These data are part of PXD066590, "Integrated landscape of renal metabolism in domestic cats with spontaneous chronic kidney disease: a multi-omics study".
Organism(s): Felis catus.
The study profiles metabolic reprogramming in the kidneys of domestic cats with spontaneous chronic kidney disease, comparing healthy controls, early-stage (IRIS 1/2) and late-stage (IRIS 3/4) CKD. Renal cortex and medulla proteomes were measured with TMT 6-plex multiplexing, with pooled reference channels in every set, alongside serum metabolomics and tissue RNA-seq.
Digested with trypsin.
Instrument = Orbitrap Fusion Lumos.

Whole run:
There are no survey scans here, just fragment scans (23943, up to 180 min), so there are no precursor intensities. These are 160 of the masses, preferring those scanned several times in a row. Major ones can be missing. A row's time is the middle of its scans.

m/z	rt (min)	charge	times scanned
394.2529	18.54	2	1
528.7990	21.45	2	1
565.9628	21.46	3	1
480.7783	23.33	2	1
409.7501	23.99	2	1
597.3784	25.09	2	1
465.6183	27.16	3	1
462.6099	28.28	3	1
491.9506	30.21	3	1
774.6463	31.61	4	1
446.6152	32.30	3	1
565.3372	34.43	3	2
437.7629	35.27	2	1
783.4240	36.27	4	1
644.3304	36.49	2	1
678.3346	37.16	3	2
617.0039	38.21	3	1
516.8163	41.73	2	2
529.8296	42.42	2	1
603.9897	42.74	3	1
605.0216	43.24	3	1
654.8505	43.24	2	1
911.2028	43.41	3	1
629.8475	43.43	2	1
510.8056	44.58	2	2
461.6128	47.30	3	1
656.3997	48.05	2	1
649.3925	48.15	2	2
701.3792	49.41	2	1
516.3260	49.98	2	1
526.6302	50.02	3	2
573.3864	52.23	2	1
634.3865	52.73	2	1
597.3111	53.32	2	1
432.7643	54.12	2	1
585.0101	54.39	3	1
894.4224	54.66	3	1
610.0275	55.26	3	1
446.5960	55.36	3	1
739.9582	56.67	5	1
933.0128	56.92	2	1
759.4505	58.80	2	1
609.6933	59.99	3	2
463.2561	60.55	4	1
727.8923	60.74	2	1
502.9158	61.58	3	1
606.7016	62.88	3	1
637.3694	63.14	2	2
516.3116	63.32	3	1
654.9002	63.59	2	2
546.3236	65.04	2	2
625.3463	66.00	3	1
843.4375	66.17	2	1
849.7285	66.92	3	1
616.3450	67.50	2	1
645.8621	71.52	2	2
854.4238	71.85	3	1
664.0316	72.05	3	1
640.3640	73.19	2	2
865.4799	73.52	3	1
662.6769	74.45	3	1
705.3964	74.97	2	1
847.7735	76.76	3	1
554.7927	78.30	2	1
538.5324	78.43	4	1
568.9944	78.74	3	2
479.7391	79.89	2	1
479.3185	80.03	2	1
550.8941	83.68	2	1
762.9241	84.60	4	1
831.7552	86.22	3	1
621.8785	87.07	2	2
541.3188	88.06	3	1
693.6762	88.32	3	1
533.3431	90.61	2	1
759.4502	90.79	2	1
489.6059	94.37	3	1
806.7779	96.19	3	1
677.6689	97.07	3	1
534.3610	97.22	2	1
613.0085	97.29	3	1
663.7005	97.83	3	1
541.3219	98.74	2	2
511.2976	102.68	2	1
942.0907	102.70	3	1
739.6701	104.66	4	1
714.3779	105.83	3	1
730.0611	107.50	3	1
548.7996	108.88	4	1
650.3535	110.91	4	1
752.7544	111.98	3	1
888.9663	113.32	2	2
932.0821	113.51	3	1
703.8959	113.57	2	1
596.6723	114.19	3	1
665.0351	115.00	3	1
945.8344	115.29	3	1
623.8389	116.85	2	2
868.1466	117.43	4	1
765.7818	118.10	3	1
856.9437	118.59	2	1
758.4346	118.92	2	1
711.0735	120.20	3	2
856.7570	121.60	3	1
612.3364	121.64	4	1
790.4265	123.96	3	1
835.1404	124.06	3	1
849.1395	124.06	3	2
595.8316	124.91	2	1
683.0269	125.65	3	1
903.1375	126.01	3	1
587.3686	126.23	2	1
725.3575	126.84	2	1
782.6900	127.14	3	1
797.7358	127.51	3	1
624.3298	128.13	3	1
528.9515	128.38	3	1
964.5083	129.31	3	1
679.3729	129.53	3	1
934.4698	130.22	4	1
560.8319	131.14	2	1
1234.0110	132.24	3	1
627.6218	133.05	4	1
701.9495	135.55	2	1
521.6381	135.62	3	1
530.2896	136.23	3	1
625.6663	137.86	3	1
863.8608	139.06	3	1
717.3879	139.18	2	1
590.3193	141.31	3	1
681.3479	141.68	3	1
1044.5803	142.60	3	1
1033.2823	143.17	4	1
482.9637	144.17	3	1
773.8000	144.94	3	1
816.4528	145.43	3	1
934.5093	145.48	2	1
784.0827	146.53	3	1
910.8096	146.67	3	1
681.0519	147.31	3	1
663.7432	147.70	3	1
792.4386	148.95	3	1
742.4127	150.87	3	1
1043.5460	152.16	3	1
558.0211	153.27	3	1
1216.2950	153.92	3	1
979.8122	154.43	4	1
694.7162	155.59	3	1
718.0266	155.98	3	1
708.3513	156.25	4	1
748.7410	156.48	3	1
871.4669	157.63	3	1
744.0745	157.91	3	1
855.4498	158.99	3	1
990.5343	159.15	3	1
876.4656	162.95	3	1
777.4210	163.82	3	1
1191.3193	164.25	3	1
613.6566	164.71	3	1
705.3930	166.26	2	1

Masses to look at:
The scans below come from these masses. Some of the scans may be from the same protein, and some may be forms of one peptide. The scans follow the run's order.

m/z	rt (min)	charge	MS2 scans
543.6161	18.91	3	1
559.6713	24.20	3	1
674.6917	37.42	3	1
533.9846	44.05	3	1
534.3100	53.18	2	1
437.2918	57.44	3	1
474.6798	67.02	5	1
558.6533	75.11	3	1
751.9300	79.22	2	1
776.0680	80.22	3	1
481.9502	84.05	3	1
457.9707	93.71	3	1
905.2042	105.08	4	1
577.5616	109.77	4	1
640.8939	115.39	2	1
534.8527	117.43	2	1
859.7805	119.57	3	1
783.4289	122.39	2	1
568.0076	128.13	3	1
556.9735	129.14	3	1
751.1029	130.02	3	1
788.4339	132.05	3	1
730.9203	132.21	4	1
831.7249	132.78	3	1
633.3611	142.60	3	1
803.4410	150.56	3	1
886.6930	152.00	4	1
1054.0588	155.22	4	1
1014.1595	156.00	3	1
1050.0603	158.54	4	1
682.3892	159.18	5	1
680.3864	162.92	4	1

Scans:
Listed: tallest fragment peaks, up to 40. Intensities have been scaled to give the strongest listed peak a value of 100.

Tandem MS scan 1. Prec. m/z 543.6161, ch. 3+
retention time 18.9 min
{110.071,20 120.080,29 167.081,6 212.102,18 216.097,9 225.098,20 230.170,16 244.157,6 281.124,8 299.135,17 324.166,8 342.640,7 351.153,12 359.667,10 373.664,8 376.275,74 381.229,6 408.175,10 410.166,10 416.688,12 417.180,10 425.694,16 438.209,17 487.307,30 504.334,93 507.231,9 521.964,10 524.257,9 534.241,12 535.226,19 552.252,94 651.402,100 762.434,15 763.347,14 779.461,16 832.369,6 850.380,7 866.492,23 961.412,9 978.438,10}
Likeliest peptide: HSVNNPNSQFQK(tmt), near certain
Annotation: 651.402 [y3] | 552.252 [b5] | 504.334 [y2] | 376.275 [y1] | 487.307 [y2-NH3] | 120.080 [immonium F] | 866.492 [y5] | 110.071 [immonium H] | 225.098 [b2] | 535.226 [b5-NH3] | 212.102 [int NP] | 299.135 [int PNS] | 438.209 [b4] | 779.461 [y4] | 425.694 [b8²⁺] | 230.170 [intact tag] | 762.434 [y4-NH3] | 763.347 [b7] | 416.688 [b8-H2O²⁺] | 534.241 [b5-H2O] | 417.180 [b8-NH3²⁺] | 978.438 [b9] | 524.257 [a5] | 961.412 [b9-NH3] | 216.097 [int SQ] | 281.124 [int PNS-H2O] | 373.664 [b7-NH3²⁺] | 324.166 [b3] | 850.380 [b8] | 244.157 [y2-NH3²⁺] | 832.369 [b8-H2O]

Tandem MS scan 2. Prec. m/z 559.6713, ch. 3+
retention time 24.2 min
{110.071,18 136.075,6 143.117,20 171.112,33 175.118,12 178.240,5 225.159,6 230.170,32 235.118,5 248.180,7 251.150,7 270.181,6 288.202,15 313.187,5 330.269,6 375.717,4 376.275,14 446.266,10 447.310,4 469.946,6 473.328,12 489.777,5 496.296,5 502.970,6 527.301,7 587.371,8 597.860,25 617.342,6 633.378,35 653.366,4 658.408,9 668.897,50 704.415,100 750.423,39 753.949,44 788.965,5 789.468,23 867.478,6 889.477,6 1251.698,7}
Likeliest peptide: VAVAAASK(tmt)PHVEIR, near certain
Annotation: 704.415 [y11²⁺] | 668.897 [y10²⁺] | 753.949 [y12²⁺] | 750.423 [y6] | 633.378 [y9²⁺] | 171.112 [b2] | 230.170 [intact tag] | 597.860 [y8²⁺] | 789.468 [y13²⁺] | 143.117 [a2] | 110.071 [immonium H] | 288.202 [y2] | 175.118 [y1] | 587.371 [int AASK(tmt)] | 502.970 [y12³⁺] | 270.181 [b3] | 469.946 [y11³⁺] | 313.187 [int AVAA] | 235.118 [int PH] | 375.717 [y6²⁺] | 653.366 [y5]

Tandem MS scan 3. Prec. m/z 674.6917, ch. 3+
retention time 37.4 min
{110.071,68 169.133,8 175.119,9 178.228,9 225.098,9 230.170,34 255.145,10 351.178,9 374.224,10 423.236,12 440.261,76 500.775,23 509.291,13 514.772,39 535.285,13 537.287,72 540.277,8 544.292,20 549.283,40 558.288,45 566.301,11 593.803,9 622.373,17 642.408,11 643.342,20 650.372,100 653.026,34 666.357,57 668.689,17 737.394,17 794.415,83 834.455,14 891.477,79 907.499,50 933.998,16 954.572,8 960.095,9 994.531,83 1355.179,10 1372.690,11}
Likeliest peptide: (tmt)-SGYIPSGHSLGAPEPAPR, near certain
Annotation: 650.372 [b4] | 994.531 [y10] | 794.415 [y8] | 891.477 [b7] | 440.261 [y4] | 537.287 [b3] | 110.071 [immonium H] | 666.357 [y6] | 907.499 [y9] | 558.288 [b9²⁺] | 549.283 [b9-H2O²⁺] | 514.772 [b8²⁺] | 230.170 [intact tag] | 643.342 [b11²⁺] | 737.394 [y7] | 668.689 [precursor-H2O³⁺] | 622.373 [a4] | 834.455 [b6] | 509.291 [a3] | 423.236 [y4-NH3] | 566.301 [y11²⁺] | 1372.690 [y14] | 255.145 [y2-NH3] | 374.224 [b2] | 175.119 [y1] | 225.098 [int HS]

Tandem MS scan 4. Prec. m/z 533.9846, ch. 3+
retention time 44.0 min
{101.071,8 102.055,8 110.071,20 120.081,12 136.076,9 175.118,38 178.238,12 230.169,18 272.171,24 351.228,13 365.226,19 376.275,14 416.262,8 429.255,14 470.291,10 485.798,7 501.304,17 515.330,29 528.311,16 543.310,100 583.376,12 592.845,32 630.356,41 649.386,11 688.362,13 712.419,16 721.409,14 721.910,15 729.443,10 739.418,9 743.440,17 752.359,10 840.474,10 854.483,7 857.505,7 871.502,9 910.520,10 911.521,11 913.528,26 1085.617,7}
Likeliest peptide: (tmt)-RTLEQIDVIQR, near certain
Annotation: 543.310 [b7²⁺] | 630.356 [y5] | 175.118 [y1] | 592.845 [b8²⁺] | 515.330 [y4] | 365.226 [b4²⁺] | 230.169 [intact tag] | 743.440 [y6] | 528.311 [precursor-NH3³⁺] | 712.419 [b4-NH3] | 429.255 [b5²⁺] | 583.376 [b3-NH3] | 649.386 [b9²⁺] | 840.474 [b5-NH3] | 470.291 [b2-NH3] | 729.443 [b4] | 871.502 [y7] | 102.055 [immonium E] | 416.262 [y3] | 101.071 [immonium Q] | 485.798 [b6²⁺] | 1085.617 [b7] | 857.505 [b5]

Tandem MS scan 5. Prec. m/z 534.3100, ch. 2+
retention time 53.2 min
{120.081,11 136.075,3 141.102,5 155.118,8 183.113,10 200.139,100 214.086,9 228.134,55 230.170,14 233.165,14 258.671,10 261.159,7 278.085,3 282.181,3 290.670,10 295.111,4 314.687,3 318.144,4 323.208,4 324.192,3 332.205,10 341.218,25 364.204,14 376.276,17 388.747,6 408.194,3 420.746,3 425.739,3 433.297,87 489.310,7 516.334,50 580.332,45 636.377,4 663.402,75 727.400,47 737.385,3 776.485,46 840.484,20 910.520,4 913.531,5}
Likeliest peptide: NILFM(ox)GK(tmt), near certain
Annotation: 200.139 [a2] | 433.297 [y2] | 663.402 [y4-CH4SO] | 228.134 [b2] | 516.334 [y3-CH4SO] | 727.400 [y4] | 776.485 [y5-CH4SO] | 580.332 [y3] | 341.218 [b3] | 840.484 [y5] | 376.276 [y1] | 364.204 [y4²⁺] | 230.170 [intact tag] | 233.165 [int LF-CO] | 120.081 [immonium F] | 332.205 [y4-CH4SO²⁺] | 261.159 [int LF] | 388.747 [y5-CH4SO²⁺] | 323.208 [b3-H2O] | 295.111 [int FM(ox)] | 324.192 [b3-NH3] | 408.194 [int LFM(ox)] | 420.746 [y5²⁺]

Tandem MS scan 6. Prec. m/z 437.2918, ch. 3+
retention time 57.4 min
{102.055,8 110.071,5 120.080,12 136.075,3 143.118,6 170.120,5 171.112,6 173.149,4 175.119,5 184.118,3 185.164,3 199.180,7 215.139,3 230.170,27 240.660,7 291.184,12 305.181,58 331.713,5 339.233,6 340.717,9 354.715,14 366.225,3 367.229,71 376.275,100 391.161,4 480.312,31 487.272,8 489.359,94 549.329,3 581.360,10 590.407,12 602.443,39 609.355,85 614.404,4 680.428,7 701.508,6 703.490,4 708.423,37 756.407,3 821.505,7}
Likeliest peptide: (tmt)-HLEVLIK(tmt), near certain
Annotation: 376.275 [y1] | 489.359 [y2] | 609.355 [b3] | 367.229 [b1] | 305.181 [b3²⁺] | 602.443 [y3] | 708.423 [b4] | 480.312 [b2] | 230.170 [intact tag] | 354.715 [b4²⁺] | 581.360 [a3] | 102.055 [immonium E] | 240.660 [b2²⁺] | 821.505 [b5] | 680.428 [a4] | 339.233 [a1] | 701.508 [y4] | 110.071 [immonium H] | 184.118 [b1²⁺]

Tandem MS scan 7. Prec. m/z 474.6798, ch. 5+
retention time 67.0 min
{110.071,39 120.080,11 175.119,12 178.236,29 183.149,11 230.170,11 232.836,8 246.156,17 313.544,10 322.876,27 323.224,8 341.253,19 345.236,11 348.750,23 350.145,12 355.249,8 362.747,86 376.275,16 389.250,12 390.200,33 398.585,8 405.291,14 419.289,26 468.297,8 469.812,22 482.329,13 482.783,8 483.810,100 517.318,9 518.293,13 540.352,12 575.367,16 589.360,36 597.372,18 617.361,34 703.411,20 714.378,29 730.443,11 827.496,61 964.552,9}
Likeliest peptide: (tmt)-K(tmt)HLEINPDHPIVETLR, near certain
Annotation: 483.810 [b4²⁺] | 362.747 [b2²⁺] | 827.496 [y7] | 110.071 [immonium H] | 617.361 [y5] | 322.876 [b4³⁺] | 419.289 [b3²⁺] | 703.411 [b8²⁺] | 597.372 [b6²⁺] | 518.293 [y4] | 350.145 [int PDH] | 540.352 [b5²⁺] | 389.250 [y3] | 175.119 [y1] | 730.443 [y6] | 230.170 [intact tag] | 964.552 [y8] | 482.783 [y8²⁺] | 398.585 [b6³⁺]

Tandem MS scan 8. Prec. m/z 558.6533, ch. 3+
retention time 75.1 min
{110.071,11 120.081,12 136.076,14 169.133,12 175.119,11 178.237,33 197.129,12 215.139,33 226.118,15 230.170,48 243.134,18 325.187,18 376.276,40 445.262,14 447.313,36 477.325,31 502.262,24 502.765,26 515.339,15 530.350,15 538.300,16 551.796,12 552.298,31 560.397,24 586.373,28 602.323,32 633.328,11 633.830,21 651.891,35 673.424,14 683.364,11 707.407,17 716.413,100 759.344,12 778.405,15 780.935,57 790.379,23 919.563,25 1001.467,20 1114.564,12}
Likeliest peptide: LEEMLNRDILAK(tmt), near certain
Annotation: 716.413 [y10²⁺] | 780.935 [y11²⁺] | 230.170 [intact tag] | 376.276 [y1] | 447.313 [y2] | 651.891 [y9²⁺] | 215.139 [a2] | 586.373 [y8²⁺] | 560.397 [y3] | 1001.467 [b8] | 243.134 [b2] | 707.407 [y10-H2O²⁺] | 1114.564 [b9]

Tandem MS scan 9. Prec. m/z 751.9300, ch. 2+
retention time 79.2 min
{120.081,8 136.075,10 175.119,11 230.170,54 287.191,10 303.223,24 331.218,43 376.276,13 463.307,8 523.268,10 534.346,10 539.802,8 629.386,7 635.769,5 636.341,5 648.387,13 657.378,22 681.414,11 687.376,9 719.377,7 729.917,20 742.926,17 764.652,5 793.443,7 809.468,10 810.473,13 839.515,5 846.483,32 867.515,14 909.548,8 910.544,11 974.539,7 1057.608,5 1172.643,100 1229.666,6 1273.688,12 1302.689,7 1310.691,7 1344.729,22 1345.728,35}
Likeliest peptide: (tmt)-TPTQPLLGSGFR, near certain
Annotation: 1172.643 [y11] | 230.170 [intact tag] | 331.218 [b1] | 846.483 [y8] | 303.223 [a1] | 657.378 [b4] | 742.926 [precursor-H2O²⁺] | 867.515 [b6] | 175.119 [y1] | 523.268 [y5] | 120.081 [immonium F] | 629.386 [a4] | 974.539 [y9] | 839.515 [a6] | 636.341 [y6]

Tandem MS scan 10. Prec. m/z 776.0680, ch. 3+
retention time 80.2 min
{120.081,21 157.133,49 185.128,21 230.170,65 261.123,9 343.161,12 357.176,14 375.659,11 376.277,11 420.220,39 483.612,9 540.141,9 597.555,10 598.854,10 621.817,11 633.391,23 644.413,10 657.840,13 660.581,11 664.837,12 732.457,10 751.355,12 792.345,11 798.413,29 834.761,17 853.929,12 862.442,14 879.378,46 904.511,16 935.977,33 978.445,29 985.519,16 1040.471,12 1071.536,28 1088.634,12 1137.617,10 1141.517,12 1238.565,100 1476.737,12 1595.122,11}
Likeliest peptide: AIGDVFQK(tmt)PYVSGEADSASR, near certain
Annotation: 1238.565 [y12] | 230.170 [intact tag] | 157.133 [a2] | 879.378 [y9] | 420.220 [y4] | 935.977 [y15²⁺] | 978.445 [y10] | 798.413 [y13²⁺] | 1071.536 [y18²⁺] | 633.391 [int FQK(tmt)] | 185.128 [b2] | 120.081 [immonium F] | 985.519 [y16²⁺] | 862.442 [y14²⁺] | 357.176 [b4] | 1141.517 [y11] | 1088.634 [b8] | 853.929 [y14-NH3²⁺] | 792.345 [y8] | 732.457 [int VFQK(tmt)] | 261.123 [int PY]

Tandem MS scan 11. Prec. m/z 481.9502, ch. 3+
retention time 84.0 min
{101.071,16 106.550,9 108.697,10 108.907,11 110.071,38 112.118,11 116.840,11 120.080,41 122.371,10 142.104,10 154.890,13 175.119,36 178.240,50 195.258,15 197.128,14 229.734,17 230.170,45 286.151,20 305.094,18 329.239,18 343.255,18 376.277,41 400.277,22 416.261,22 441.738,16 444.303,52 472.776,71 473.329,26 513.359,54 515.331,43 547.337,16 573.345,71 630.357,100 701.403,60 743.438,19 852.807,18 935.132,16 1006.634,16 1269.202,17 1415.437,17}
Compared with scan 4, the neutral mass is about 156.10 Da lighter. The peaks in common include that scan's y1, y3, y4, y5 and y6. Shifted by that mass: scan 4's b4 to 573.345 (b3 here), b5 to 701.403 (b4 here).
Likeliest peptide: (tmt)-TLEQIDVIQR, near certain
Annotation: 630.357 [y5] | 573.345 [b3] | 701.403 [b4] | 444.303 [b2] | 230.170 [intact tag] | 515.331 [y4] | 175.119 [y1] | 416.261 [y3] | 286.151 [y2-NH3] | 743.438 [y6] | 101.071 [immonium Q]

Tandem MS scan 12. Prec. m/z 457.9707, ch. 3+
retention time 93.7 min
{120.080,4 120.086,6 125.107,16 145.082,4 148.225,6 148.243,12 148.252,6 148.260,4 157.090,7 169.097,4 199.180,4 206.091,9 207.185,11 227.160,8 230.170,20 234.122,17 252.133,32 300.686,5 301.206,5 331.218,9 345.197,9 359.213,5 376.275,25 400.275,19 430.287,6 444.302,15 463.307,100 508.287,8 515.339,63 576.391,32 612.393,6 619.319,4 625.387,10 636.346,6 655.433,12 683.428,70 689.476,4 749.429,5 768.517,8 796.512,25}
Likeliest peptide: (tmt)-TIAPALISK(tmt), near certain
Annotation: 463.307 [y2] | 683.428 [b5] | 515.339 [b3] | 576.391 [y3] | 796.512 [b6] | 376.275 [y1] | 230.170 [intact tag] | 444.302 [b2] | 655.433 [a5] | 331.218 [b1] | 768.517 [a6] | 612.393 [b4] | 689.476 [y4] | 169.097 [int AP]

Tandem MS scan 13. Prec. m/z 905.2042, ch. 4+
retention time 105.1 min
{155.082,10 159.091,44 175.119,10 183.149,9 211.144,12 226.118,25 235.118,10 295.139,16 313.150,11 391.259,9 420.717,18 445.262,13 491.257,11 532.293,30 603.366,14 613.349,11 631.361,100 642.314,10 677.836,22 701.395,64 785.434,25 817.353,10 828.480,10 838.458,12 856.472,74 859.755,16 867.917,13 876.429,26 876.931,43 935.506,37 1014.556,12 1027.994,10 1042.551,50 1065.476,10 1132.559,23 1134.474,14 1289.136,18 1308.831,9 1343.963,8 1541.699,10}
Likeliest peptide: (tmt)-SQSVPGAWPGASPLSSQPLSGSSC(cam)QPHPLTQSR, very likely
Annotation: 631.361 [b4] | 856.472 [b7] | 701.395 [y6] | 1042.551 [b8] | 159.091 [immonium W] | 876.931 [y16²⁺+i] | 935.506 [y8] | 532.293 [b3] | 876.429 [y16²⁺] | 226.118 [int QP] | 785.434 [b6] | 1132.559 [y21²⁺] | 295.139 [int SQP-H2O] | 603.366 [a4] | 867.917 [y16-NH3²⁺] | 445.262 [b2] | 1014.556 [a8] | 838.458 [y7] | 211.144 [int PL] | 491.257 [y4] | 313.150 [int SQP] | 613.349 [b4-H2O] | 828.480 [a7] | 155.082 [int PG] | 175.119 [y1] | 235.118 [int PH] | 183.149 [int PL-CO]

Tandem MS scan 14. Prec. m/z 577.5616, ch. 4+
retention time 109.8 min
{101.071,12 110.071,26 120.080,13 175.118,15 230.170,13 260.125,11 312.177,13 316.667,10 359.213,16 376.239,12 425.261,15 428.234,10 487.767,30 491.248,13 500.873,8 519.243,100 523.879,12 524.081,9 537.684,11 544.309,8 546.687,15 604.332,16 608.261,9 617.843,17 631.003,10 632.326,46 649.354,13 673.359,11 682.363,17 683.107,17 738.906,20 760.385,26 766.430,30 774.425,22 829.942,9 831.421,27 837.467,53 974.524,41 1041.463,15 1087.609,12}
Likeliest peptide: (tmt)-EC(cam)LQALEFLHANQVIHR, near certain
Annotation: 519.243 [b2] | 837.467 [y7] | 632.326 [b3] | 974.524 [y8] | 487.767 [y8²⁺] | 766.430 [y6] | 831.421 [b5] | 760.385 [b4] | 110.071 [immonium H] | 774.425 [y13²⁺] | 738.906 [y12²⁺] | 682.363 [y11²⁺] | 617.843 [y10²⁺] | 604.332 [a3] | 359.213 [b1] | 425.261 [y3] | 175.118 [y1] | 491.248 [a2] | 230.170 [intact tag] | 120.080 [immonium F] | 312.177 [y2] | 1087.609 [y9] | 101.071 [immonium Q] | 673.359 [y11-H2O²⁺] | 829.942 [y14-NH3²⁺] | 544.309 [y9²⁺]

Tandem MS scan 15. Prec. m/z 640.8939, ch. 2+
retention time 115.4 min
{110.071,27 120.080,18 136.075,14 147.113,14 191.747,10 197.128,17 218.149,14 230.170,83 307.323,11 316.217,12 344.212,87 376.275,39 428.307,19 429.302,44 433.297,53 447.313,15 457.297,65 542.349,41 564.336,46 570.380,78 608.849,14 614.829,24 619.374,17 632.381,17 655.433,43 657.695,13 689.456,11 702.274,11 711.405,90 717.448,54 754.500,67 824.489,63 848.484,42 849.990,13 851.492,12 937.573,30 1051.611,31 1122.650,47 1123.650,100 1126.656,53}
Likeliest peptide: (tmt)-NILFMGK(tmt), near certain
Annotation: 711.405 [y4] | 344.212 [b1] | 230.170 [intact tag] | 570.380 [b3] | 457.297 [b2] | 824.489 [y5] | 717.448 [b4] | 433.297 [y2] | 564.336 [y3] | 429.302 [a2] | 848.484 [b5] | 376.275 [y1] | 937.573 [y6] | 120.080 [immonium F] | 632.381 [precursor-NH3²⁺] | 316.217 [a1] | 689.456 [a4]

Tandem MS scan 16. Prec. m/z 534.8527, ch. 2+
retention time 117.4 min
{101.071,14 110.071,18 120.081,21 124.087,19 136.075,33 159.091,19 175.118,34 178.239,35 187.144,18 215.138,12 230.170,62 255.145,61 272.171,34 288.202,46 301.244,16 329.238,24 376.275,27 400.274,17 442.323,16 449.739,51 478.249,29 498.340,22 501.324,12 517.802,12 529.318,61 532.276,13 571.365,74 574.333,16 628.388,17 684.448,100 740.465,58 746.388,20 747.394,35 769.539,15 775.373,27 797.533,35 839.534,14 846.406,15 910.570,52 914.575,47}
Likeliest peptide: (tmt)-VLELIPR, near certain
Annotation: 684.448 [b4] | 571.365 [b3] | 230.170 [intact tag] | 255.145 [y2-NH3] | 740.465 [y6] | 797.533 [b5] | 175.118 [y1] | 272.171 [y2] | 329.238 [b1] | 498.340 [y4] | 301.244 [a1] | 442.323 [b2] | 769.539 [a5]

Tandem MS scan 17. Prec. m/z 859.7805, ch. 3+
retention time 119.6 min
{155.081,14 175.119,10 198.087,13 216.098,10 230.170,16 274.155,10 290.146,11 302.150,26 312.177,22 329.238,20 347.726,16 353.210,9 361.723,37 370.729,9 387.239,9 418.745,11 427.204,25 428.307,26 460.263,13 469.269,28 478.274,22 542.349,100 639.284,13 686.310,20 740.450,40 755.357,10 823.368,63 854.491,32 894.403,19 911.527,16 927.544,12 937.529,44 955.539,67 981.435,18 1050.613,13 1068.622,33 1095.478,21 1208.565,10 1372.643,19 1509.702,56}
Likeliest peptide: (tmt)-VVNPTNTIPGFLNSAPSPDDRH, near certain
Annotation: 542.349 [b3] | 955.539 [b7] | 823.368 [y7] | 1509.702 [y14] | 937.529 [b7-H2O] | 740.450 [b5] | 1068.622 [b8] | 854.491 [b6] | 302.150 [int PGF] | 428.307 [b2] | 427.204 [y3] | 312.177 [y2] | 1095.478 [y10] | 329.238 [b1] | 894.403 [y8] | 981.435 [y9] | 230.170 [intact tag] | 155.081 [int PG] | 639.284 [y5] | 1050.613 [b8-H2O] | 198.087 [int TN-H2O] | 927.544 [a7] | 755.357 [y14²⁺] | 216.098 [int TN] | 1208.565 [y11]

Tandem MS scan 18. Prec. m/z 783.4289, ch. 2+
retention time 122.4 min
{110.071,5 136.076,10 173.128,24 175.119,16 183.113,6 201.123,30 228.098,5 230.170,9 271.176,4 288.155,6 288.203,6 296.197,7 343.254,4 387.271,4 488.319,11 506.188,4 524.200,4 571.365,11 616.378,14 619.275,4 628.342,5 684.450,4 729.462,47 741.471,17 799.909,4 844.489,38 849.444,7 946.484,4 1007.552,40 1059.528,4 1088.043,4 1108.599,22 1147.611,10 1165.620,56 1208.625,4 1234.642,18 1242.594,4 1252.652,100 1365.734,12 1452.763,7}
Likeliest peptide: LSISGTYDLQTVLR, near certain
Annotation: 1252.652 [y11] | 1165.620 [y10] | 729.462 [y6] | 1007.552 [y8] | 844.489 [y7] | 201.123 [b2] | 173.128 [a2] | 1108.599 [y9] | 1234.642 [y11-H2O] | 175.119 [y1] | 616.378 [y5] | 1365.734 [y12] | 488.319 [y4] | 1147.611 [y10-H2O] | 136.076 [immonium Y] | 296.197 [b3-H2O] | 1452.763 [y13] | 288.155 [int SIS] | 288.203 [y2] | 183.113 [b2-H2O] | 387.271 [y3] | 271.176 [y2-NH3]

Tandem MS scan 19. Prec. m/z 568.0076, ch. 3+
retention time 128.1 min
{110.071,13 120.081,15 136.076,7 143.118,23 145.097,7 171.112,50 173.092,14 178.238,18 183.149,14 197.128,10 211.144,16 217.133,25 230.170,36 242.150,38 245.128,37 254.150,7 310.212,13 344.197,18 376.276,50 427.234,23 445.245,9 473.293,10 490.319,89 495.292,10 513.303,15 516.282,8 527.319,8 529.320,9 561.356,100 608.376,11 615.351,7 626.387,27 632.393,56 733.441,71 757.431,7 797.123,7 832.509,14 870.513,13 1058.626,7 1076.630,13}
Likeliest peptide: VAALTGLPFVTAANK(tmt), near certain
Annotation: 561.356 [y3] | 490.319 [y2] | 733.441 [y5] | 632.393 [y4] | 376.276 [y1] | 171.112 [b2] | 242.150 [b3] | 245.128 [int PF] | 230.170 [intact tag] | 626.387 [b7] | 217.133 [int PF-CO] | 143.118 [a2] | 344.197 [int PFV] | 211.144 [int LP] | 120.081 [immonium F] | 513.303 [b6] | 183.149 [int LP-CO] | 832.509 [y6] | 173.092 [int TA] | 1076.630 [y8] | 870.513 [b9] | 608.376 [b7-H2O] | 473.293 [y2-NH3] | 495.292 [b6-H2O] | 445.245 [int PFVT] | 516.282 [int PFVTA] | 145.097 [int TA-CO] | 1058.626 [y8-H2O]

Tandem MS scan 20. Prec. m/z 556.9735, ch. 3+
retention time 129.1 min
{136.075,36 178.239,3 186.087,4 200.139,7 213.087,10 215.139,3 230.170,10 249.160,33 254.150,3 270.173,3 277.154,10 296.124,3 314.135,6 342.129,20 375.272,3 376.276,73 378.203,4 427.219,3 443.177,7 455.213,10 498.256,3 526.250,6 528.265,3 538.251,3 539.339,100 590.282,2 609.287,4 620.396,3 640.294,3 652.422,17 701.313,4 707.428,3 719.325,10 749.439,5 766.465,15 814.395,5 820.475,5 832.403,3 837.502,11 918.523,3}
Likeliest peptide: YITPDELANLYK(tmt), near certain
Annotation: 539.339 [y2] | 376.276 [y1] | 136.075 [immonium Y] | 249.160 [a2] | 342.129 [int PDE] | 652.422 [y3] | 766.465 [y4] | 837.502 [y5] | 719.325 [b6] | 230.170 [intact tag] | 277.154 [b2] | 455.213 [int PDEL] | 213.087 [int PD] | 443.177 [int TPDE] | 314.135 [int TPD] | 526.250 [int PDELA] | 820.475 [y5-NH3] | 749.439 [y4-NH3] | 814.395 [b7-H2O] | 701.313 [b6-H2O] | 186.087 [int AN] | 378.203 [b3] | 215.139 [int IT] | 832.403 [b7] | 640.294 [int PDELAN] | 270.173 [y2²⁺] | 296.124 [int TPD-H2O] | 427.219 [int ITPD] | 590.282 [b5]

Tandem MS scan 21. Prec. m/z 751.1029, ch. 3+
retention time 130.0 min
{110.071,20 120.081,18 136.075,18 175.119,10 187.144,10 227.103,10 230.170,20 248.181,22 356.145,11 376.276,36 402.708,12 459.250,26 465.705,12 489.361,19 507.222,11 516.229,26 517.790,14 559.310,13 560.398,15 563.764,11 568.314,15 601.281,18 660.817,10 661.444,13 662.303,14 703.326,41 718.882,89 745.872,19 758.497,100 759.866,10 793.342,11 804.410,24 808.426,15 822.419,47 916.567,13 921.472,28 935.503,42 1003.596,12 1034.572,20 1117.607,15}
Likeliest peptide: (tmt)-YEAAGTLVTLSSAPTAIK(tmt), near certain
Annotation: 758.497 [y5] | 822.419 [b6] | 935.503 [b7] | 376.276 [y1] | 804.410 [b6-H2O] | 230.170 [intact tag] | 1034.572 [b8] | 489.361 [y2] | 136.075 [immonium Y] | 1117.607 [b9-H2O] | 560.398 [y3] | 916.567 [y7] | 661.444 [y4] | 1003.596 [y8]

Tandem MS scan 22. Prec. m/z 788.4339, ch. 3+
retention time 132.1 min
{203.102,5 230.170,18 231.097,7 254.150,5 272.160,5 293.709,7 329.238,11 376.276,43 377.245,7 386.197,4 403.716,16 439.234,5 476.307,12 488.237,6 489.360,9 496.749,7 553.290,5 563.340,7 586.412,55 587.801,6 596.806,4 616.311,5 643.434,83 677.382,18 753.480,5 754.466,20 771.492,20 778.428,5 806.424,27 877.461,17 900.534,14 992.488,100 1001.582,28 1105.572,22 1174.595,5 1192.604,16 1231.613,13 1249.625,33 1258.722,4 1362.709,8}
Likeliest peptide: (tmt)-VFSNEADLSGITEQGPLK(tmt), near certain
Annotation: 992.488 [b7] | 643.434 [y4] | 586.412 [y3] | 376.276 [y1] | 1249.625 [b10] | 1001.582 [y7] | 806.424 [b5] | 1105.572 [b8] | 771.492 [y5] | 754.466 [y5-NH3] | 677.382 [b4] | 230.170 [intact tag] | 877.461 [b6] | 1192.604 [b9] | 900.534 [y6] | 1231.613 [b10-H2O] | 476.307 [b2] | 329.238 [b1] | 489.360 [y2] | 1362.709 [b11] | 293.709 [y3²⁺] | 563.340 [b3] | 231.097 [int TE] | 203.102 [int TE-CO] | 1174.595 [b9-H2O] | 254.150 [int GIT-H2O] | 778.428 [a5] | 272.160 [int GIT] | 1258.722 [y10]

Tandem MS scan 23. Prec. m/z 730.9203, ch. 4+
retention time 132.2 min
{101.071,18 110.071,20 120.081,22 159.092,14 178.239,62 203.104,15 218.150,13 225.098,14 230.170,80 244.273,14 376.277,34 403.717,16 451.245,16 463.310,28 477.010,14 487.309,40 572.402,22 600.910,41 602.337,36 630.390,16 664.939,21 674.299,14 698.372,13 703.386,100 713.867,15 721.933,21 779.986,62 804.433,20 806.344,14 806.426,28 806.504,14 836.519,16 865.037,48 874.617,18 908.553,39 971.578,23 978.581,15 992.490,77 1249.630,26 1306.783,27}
Against scan 22, the neutral mass is about 557.37 Da heavier. Shared peaks include scan 22's b5, b7, b10 and y1. Moved by the same mass, divided by the ion's charge: scan 22's y3²⁺ to 572.402 (y6²⁺ here).
Likeliest peptide: (tmt)-VFSNEADLSGITEQGPLK(tmt)LSK(tmt), near certain
Annotation: 230.170 [intact tag] | 992.490 [b7] | 779.986 [y10²⁺] | 865.037 [y12²⁺] | 600.910 [y7²⁺] | 908.553 [y13²⁺] | 376.277 [y1] | 806.426 [b5] | 463.310 [y2] | 1249.630 [b10] | 572.402 [y6²⁺] | 120.081 [immonium F] | 664.939 [y8²⁺] | 101.071 [immonium Q] | 836.519 [y11²⁺]

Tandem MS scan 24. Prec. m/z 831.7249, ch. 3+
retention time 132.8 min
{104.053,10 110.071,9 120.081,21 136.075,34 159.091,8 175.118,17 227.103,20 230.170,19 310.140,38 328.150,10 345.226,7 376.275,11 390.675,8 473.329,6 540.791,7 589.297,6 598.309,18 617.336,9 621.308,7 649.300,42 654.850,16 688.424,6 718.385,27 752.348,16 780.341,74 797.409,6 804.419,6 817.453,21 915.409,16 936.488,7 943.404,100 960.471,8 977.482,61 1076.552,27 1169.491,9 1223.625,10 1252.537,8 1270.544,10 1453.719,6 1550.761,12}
Likeliest peptide: (tmt)-MC(cam)QMYPETFVC(cam)VTNSAGIR, near certain
Annotation: 943.404 [b5] | 780.341 [b4] | 977.482 [y9] | 649.300 [b3] | 310.140 [int PET-H2O] | 136.075 [immonium Y] | 718.385 [y7] | 1076.552 [y10] | 817.453 [y8] | 120.081 [immonium F] | 227.103 [int PE] | 230.170 [intact tag] | 175.118 [y1] | 752.348 [a4] | 915.409 [a5] | 1550.761 [y14] | 328.150 [int PET] | 104.053 [immonium M] | 1223.625 [y11] | 1270.544 [b8] | 617.336 [y6] | 1169.491 [b7] | 1252.537 [b8-H2O] | 345.226 [y3] | 621.308 [a3] | 1453.719 [y13]

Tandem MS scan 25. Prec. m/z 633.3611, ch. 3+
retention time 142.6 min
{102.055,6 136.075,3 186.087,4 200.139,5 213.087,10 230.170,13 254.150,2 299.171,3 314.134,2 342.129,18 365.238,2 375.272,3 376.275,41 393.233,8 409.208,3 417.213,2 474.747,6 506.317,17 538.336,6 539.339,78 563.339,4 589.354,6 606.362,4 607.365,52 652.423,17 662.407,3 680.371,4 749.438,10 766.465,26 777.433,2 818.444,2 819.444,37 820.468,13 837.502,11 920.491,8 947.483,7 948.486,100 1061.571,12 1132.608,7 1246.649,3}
Compared with scan 20, the neutral mass is about 229.16 Da heavier. The peaks in common include scan 20's y1, y2, y3, y4 and y5. Moved by the same mass: that scan's b2 to 506.317, b3 to 607.365, b5 to 819.444, b6 to 948.486, b7 to 1061.571.
Likeliest peptide: (tmt)-YITPDELANLYK(tmt), near certain
Annotation: 948.486 [b6] | 539.339 [y2] | 607.365 [b3] | 376.275 [y1] | 819.444 [b5] | 766.465 [y4] | 342.129 [int PDE] | 652.423 [y3] | 506.317 [b2] | 230.170 [intact tag] | 820.468 [y5-NH3] | 1061.571 [b7] | 837.502 [y5] | 749.438 [y4-NH3] | 213.087 [int PD] | 920.491 [a6] | 393.233 [b1] | 1132.608 [b8] | 589.354 [b3-H2O] | 102.055 [immonium E] | 186.087 [int AN] | 136.075 [immonium Y] | 299.171 [int LAN] | 1246.649 [b9] | 314.134 [int TPD] | 365.238 [a1]

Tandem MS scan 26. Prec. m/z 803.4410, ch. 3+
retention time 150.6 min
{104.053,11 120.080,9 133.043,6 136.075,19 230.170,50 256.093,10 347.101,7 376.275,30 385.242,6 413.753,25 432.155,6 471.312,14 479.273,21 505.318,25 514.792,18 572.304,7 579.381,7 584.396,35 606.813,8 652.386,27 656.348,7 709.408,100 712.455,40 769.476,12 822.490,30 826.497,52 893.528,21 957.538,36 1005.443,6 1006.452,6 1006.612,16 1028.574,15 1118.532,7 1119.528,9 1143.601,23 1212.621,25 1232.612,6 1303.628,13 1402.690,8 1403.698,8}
Likeliest peptide: (tmt)-QLIQGGMADC(cam)VLALGFEK(tmt), near certain
Annotation: 709.408 [y4] | 826.497 [b6] | 230.170 [intact tag] | 712.455 [b4] | 957.538 [b7] | 584.396 [b3] | 822.490 [y5] | 376.275 [y1] | 652.386 [y3] | 505.318 [y2] | 1143.601 [b9] | 893.528 [y6] | 1006.612 [y7] | 1028.574 [b8] | 471.312 [b2] | 1303.628 [b10] | 769.476 [b5] | 104.053 [immonium M] | 120.080 [immonium F] | 1403.698 [b11+i] | 1402.690 [b11] | 347.101 [int ADC(cam)] | 133.043 [immonium C(cam)]

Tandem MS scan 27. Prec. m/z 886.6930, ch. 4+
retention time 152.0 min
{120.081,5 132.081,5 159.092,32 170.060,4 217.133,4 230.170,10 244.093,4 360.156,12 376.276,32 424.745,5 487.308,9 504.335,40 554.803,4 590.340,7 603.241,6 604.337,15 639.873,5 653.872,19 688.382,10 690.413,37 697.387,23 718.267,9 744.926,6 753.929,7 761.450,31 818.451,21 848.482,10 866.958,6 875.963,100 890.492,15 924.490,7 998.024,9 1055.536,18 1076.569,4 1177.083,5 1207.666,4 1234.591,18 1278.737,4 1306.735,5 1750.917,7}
Likeliest peptide: (tmt)-SFIRDYPVVSIEDPFDQDDWEAWQK(tmt), near certain
Annotation: 875.963 [b13²⁺] | 504.335 [y2] | 690.413 [y3] | 159.092 [immonium W] | 376.276 [y1] | 761.450 [y4] | 697.387 [b10²⁺] | 818.451 [b12²⁺] | 653.872 [b9²⁺] | 1055.536 [b16²⁺] | 1234.591 [b19²⁺] | 604.337 [b8²⁺] | 890.492 [y5] | 360.156 [int DPF] | 688.382 [b10-H2O²⁺] | 230.170 [intact tag] | 848.482 [b5] | 487.308 [y2-NH3] | 998.024 [b15²⁺] | 718.267 [int PFDQDD] | 924.490 [b14²⁺] | 753.929 [b11²⁺] | 1750.917 [b13] | 866.958 [b13-H2O²⁺] | 603.241 [int PFDQD] | 744.926 [b11-H2O²⁺] | 1177.083 [b18²⁺] | 424.745 [b5²⁺] | 1306.735 [b9] | 120.081 [immonium F] | 554.803 [b7²⁺] | 1076.569 [y6] | 244.093 [int DQ] | 1207.666 [b8] | 1278.737 [a9]

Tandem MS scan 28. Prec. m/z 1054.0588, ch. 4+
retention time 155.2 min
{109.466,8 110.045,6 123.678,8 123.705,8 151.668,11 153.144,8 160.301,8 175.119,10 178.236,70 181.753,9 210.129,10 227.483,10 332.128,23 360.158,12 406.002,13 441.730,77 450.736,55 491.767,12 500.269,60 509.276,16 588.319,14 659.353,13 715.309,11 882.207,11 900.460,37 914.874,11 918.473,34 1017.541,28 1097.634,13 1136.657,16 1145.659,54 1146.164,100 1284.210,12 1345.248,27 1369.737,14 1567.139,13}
Likeliest peptide: (tmt)-GTEAAGTTVMEAIPMSM(ox)PPTIQFNK(tmt)PFVIILYDR, long shot; else (tmt)-GTEAAGTTVMEAIPM(ox)SMPPTIQFNK(tmt)PFVIILYDR, long shot; else (tmt)-GTEAAGTTVM(ox)EAIPMSMPPTIQFNK(tmt)PFVIILYDR, long shot
The site of the modification is ambiguous.
Annotation, taking the likeliest candidate: 1146.164 [y17²⁺+i] | 1145.659 [y17²⁺] | 900.460 [b8-H2O] | 918.473 [b8] | 1017.541 [b9] | 332.128 [int MEA] | 1136.657 [y17-H2O²⁺] | 588.319 [b4] | 659.353 [b5] | 360.158 [int VME] | 175.119 [y1]

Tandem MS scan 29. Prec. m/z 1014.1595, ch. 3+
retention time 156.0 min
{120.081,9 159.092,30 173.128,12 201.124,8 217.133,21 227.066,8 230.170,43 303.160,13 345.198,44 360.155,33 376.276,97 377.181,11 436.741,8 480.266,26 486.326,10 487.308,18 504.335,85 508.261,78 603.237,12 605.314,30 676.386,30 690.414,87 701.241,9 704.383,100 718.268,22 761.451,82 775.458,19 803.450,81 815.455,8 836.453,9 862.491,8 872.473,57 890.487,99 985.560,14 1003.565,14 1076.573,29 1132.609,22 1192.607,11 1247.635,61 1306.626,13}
Compared with scan 27, the neutral mass is about 503.29 Da lighter. Recurring here: scan 27's y1, y2, y3, y4 and y6. Moved by the same mass: scan 27's b5 to 345.198 (b1 here), b8 to 704.383 (b4 here), b9 to 803.450 (b5 here), b13 to 1247.635 (b9 here).
Likeliest peptide: (tmt)-DYPVVSIEDPFDQDDWEAWQK(tmt), near certain
Annotation: 704.383 [b4] | 890.487 [b6] | 376.276 [y1] | 690.414 [y3] | 504.335 [y2] | 761.451 [y4] | 803.450 [b5] | 508.261 [b2] | 1247.635 [b9] | 872.473 [b6-H2O] | 345.198 [b1] | 230.170 [intact tag] | 360.155 [int DPF] | 676.386 [a4] | 605.314 [b3] | 159.092 [immonium W] | 1076.573 [y6] | 480.266 [a2] | 718.268 [int PFDQDD] | 1132.609 [b8] | 775.458 [a5] | 487.308 [y2-NH3] | 985.560 [b7-H2O] | 1003.565 [b7] | 1306.626 [y8] | 603.237 [int PFDQD] | 173.128 [int SI-CO] | 486.326 [y2-H2O] | 120.081 [immonium F] | 862.491 [a6] | 201.124 [int SI] | 436.741 [y5-H2O²⁺]

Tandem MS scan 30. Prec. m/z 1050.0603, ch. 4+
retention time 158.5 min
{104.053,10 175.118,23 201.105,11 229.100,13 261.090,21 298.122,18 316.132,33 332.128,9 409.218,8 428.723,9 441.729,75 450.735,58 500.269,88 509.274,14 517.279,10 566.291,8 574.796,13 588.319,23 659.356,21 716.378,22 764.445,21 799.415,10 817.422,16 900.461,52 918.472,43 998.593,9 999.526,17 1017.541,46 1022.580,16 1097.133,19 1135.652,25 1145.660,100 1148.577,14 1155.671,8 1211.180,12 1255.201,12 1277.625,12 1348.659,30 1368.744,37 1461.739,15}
Likeliest peptide: (tmt)-GTEAAGTTVMEAIPMSMPPTIQFNK(tmt)PFVIILYDR, near certain
Annotation: 1145.660 [y17²⁺] | 900.461 [b8-H2O] | 1017.541 [b9] | 918.472 [b8] | 1368.744 [y21²⁺] | 316.132 [int PMS] | 1348.659 [b12] | 1135.652 [y9] | 588.319 [b4] | 175.118 [y1] | 716.378 [b6] | 261.090 [int ME] | 659.356 [b5] | 1097.133 [y16²⁺] | 298.122 [int PMS-H2O] | 999.526 [b9-H2O] | 817.422 [b7] | 1461.739 [b13] | 1148.577 [b10] | 229.100 [int PM] | 1277.625 [b11] | 1211.180 [y18²⁺] | 201.105 [int PM-CO] | 104.053 [immonium M] | 799.415 [b7-H2O] | 517.279 [b3] | 332.128 [int MEA] | 566.291 [y4]

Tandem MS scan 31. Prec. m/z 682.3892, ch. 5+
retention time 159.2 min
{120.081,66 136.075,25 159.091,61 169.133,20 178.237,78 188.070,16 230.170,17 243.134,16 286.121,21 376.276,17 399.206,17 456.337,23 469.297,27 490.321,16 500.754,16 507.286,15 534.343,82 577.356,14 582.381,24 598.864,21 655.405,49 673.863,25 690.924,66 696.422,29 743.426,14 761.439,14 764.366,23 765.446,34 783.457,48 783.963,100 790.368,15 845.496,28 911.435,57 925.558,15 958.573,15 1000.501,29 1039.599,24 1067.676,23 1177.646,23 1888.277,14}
Likeliest peptide: (tmt)-APALGGSFTGLEPMGLLWALEPEK(tmt)PLVR, very likely
Annotation: 783.963 [y11²⁺] | 534.343 [y7²⁺] | 120.081 [immonium F] | 690.924 [y10²⁺] | 159.091 [immonium W] | 655.405 [y9²⁺] | 783.457 [b7] | 765.446 [b7-H2O] | 696.422 [b6] | 469.297 [b3] | 582.381 [b4] | 1039.599 [y16²⁺] | 1067.676 [y7] | 598.864 [y8²⁺] | 286.121 [int PMG] | 399.206 [int PMGL] | 230.170 [intact tag] | 243.134 [int LE] | 925.558 [y14²⁺]

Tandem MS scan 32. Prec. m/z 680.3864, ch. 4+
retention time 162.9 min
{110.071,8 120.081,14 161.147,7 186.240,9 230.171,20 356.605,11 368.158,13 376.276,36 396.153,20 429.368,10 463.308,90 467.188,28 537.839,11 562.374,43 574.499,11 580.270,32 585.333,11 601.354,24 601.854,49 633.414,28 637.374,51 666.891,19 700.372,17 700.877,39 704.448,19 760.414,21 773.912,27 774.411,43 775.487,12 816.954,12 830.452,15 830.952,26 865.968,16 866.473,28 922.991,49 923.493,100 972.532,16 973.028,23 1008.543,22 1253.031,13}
Likeliest peptide: (ac)-TDHALSFLK(tmt)DFLAGGVAAAVSK(tmt), near certain
Annotation: 923.493 [b15²⁺+i] | 463.308 [y2] | 922.991 [b15²⁺] | 562.374 [y3] | 774.411 [b11²⁺+i] | 376.276 [y1] | 580.270 [b5] | 467.188 [b4] | 633.414 [y4] | 866.473 [b13²⁺+i] | 773.912 [b11²⁺] | 830.952 [b12²⁺+i] | 973.028 [b16²⁺+i] | 230.171 [intact tag] | 396.153 [b3] | 704.448 [y5] | 700.372 [b10²⁺] | 865.968 [b13²⁺] | 972.532 [b16²⁺] | 830.452 [b12²⁺] | 120.081 [immonium F] | 368.158 [a3] | 775.487 [y6] | 110.071 [immonium H]

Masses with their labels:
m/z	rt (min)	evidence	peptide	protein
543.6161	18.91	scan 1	HSVNNPNSQFQK(tmt)	SCP2
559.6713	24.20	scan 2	VAVAAASK(tmt)PHVEIR	CRABP1
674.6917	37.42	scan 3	(tmt)-SGYIPSGHSLGAPEPAPR	TNS1
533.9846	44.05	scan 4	(tmt)-RTLEQIDVIQR	DPEP1
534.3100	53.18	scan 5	NILFM(ox)GK(tmt)	SERPINA4
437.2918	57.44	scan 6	(tmt)-HLEVLIK(tmt)	SCP2
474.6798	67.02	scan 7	(tmt)-K(tmt)HLEINPDHPIVETLR	HSP90AB1
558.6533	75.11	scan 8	LEEMLNRDILAK(tmt)	SERPINA4
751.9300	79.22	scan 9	(tmt)-TPTQPLLGSGFR	TNS1
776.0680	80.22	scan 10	AIGDVFQK(tmt)PYVSGEADSASR	PPM1F
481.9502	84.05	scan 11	(tmt)-TLEQIDVIQR	DPEP1
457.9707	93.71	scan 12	(tmt)-TIAPALISK(tmt)	ENO1
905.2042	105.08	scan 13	(tmt)-SQSVPGAWPGASPLSSQPLSGSSC(cam)QPHPLTQSR	TNS1
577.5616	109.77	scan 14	(tmt)-EC(cam)LQALEFLHANQVIHR	PAK2
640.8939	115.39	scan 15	(tmt)-NILFMGK(tmt)	SERPINA4
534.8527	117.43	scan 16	(tmt)-VLELIPR	TOM1
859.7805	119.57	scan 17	(tmt)-VVNPTNTIPGFLNSAPSPDDRH	SERPINA4
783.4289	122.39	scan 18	LSISGTYDLQTVLR	SERPINA4
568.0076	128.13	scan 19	VAALTGLPFVTAANK(tmt)	Fumarate hydratase, mitochondrial (A0ABI7WHS5)
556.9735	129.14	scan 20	YITPDELANLYK(tmt)	ENO1
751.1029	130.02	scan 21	(tmt)-YEAAGTLVTLSSAPTAIK(tmt)	COPB1
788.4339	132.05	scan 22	(tmt)-VFSNEADLSGITEQGPLK(tmt)	SERPINA4
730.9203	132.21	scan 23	(tmt)-VFSNEADLSGITEQGPLK(tmt)LSK(tmt)	SERPINA4
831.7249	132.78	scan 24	(tmt)-MC(cam)QMYPETFVC(cam)VTNSAGIR	DPEP1
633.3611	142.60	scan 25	(tmt)-YITPDELANLYK(tmt)	ENO1
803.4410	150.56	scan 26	(tmt)-QLIQGGMADC(cam)VLALGFEK(tmt)	SCP2
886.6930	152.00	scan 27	(tmt)-SFIRDYPVVSIEDPFDQDDWEAWQK(tmt)	ENO1
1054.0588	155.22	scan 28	(tmt)-GTEAAGTTVMEAIPMSM(ox)PPTIQFNK(tmt)PFVIILYDR (only a guess)	SERPINA4, if the peptide is right
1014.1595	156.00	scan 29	(tmt)-DYPVVSIEDPFDQDDWEAWQK(tmt)	ENO1
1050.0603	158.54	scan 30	(tmt)-GTEAAGTTVMEAIPMSMPPTIQFNK(tmt)PFVIILYDR	SERPINA4
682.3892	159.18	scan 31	(tmt)-APALGGSFTGLEPMGLLWALEPEK(tmt)PLVR	Acyl-CoA thioesterase 2 (A0ABI8A1C5)
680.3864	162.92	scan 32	(ac)-TDHALSFLK(tmt)DFLAGGVAAAVSK(tmt)	SLC25A4

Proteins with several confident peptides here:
- Scans 1, 6 and 26: 3 peptides of Sterol carrier protein 2 (SCP2, A0ABI7ZBT2). These scans cover residues 120-137, 161-167 and 209-220 of its 562 residues.
- Scans 3, 9 and 13: 3 peptides of Tensin 1 (TNS1, A0ABI7Y9K7). These scans cover residues 883-933 and 1272-1283 of its 1901 residues.
- Scans 4, 11 and 24: 3 peptides of Dipeptidase (DPEP1, A0ABI7VQ74). These scans cover residues 152-181 of its 465 residues.
- Scans 5, 8, 15, 17, 18, 22, 23 and 30: 7 peptides of Serpin domain-containing protein (SERPINA4, A0ABI7Y024). These scans cover residues 354-365, 382-395, 402-422, 435-468 and 472-500 of its 500 residues. Scan 28 may belong here too.
- Scans 12, 20, 25, 27 and 29: 4 peptides of phosphopyruvate hydratase (ENO1, A0ABI8AHC4). These scans cover residues 72-80 and 270-306 of its 438 residues.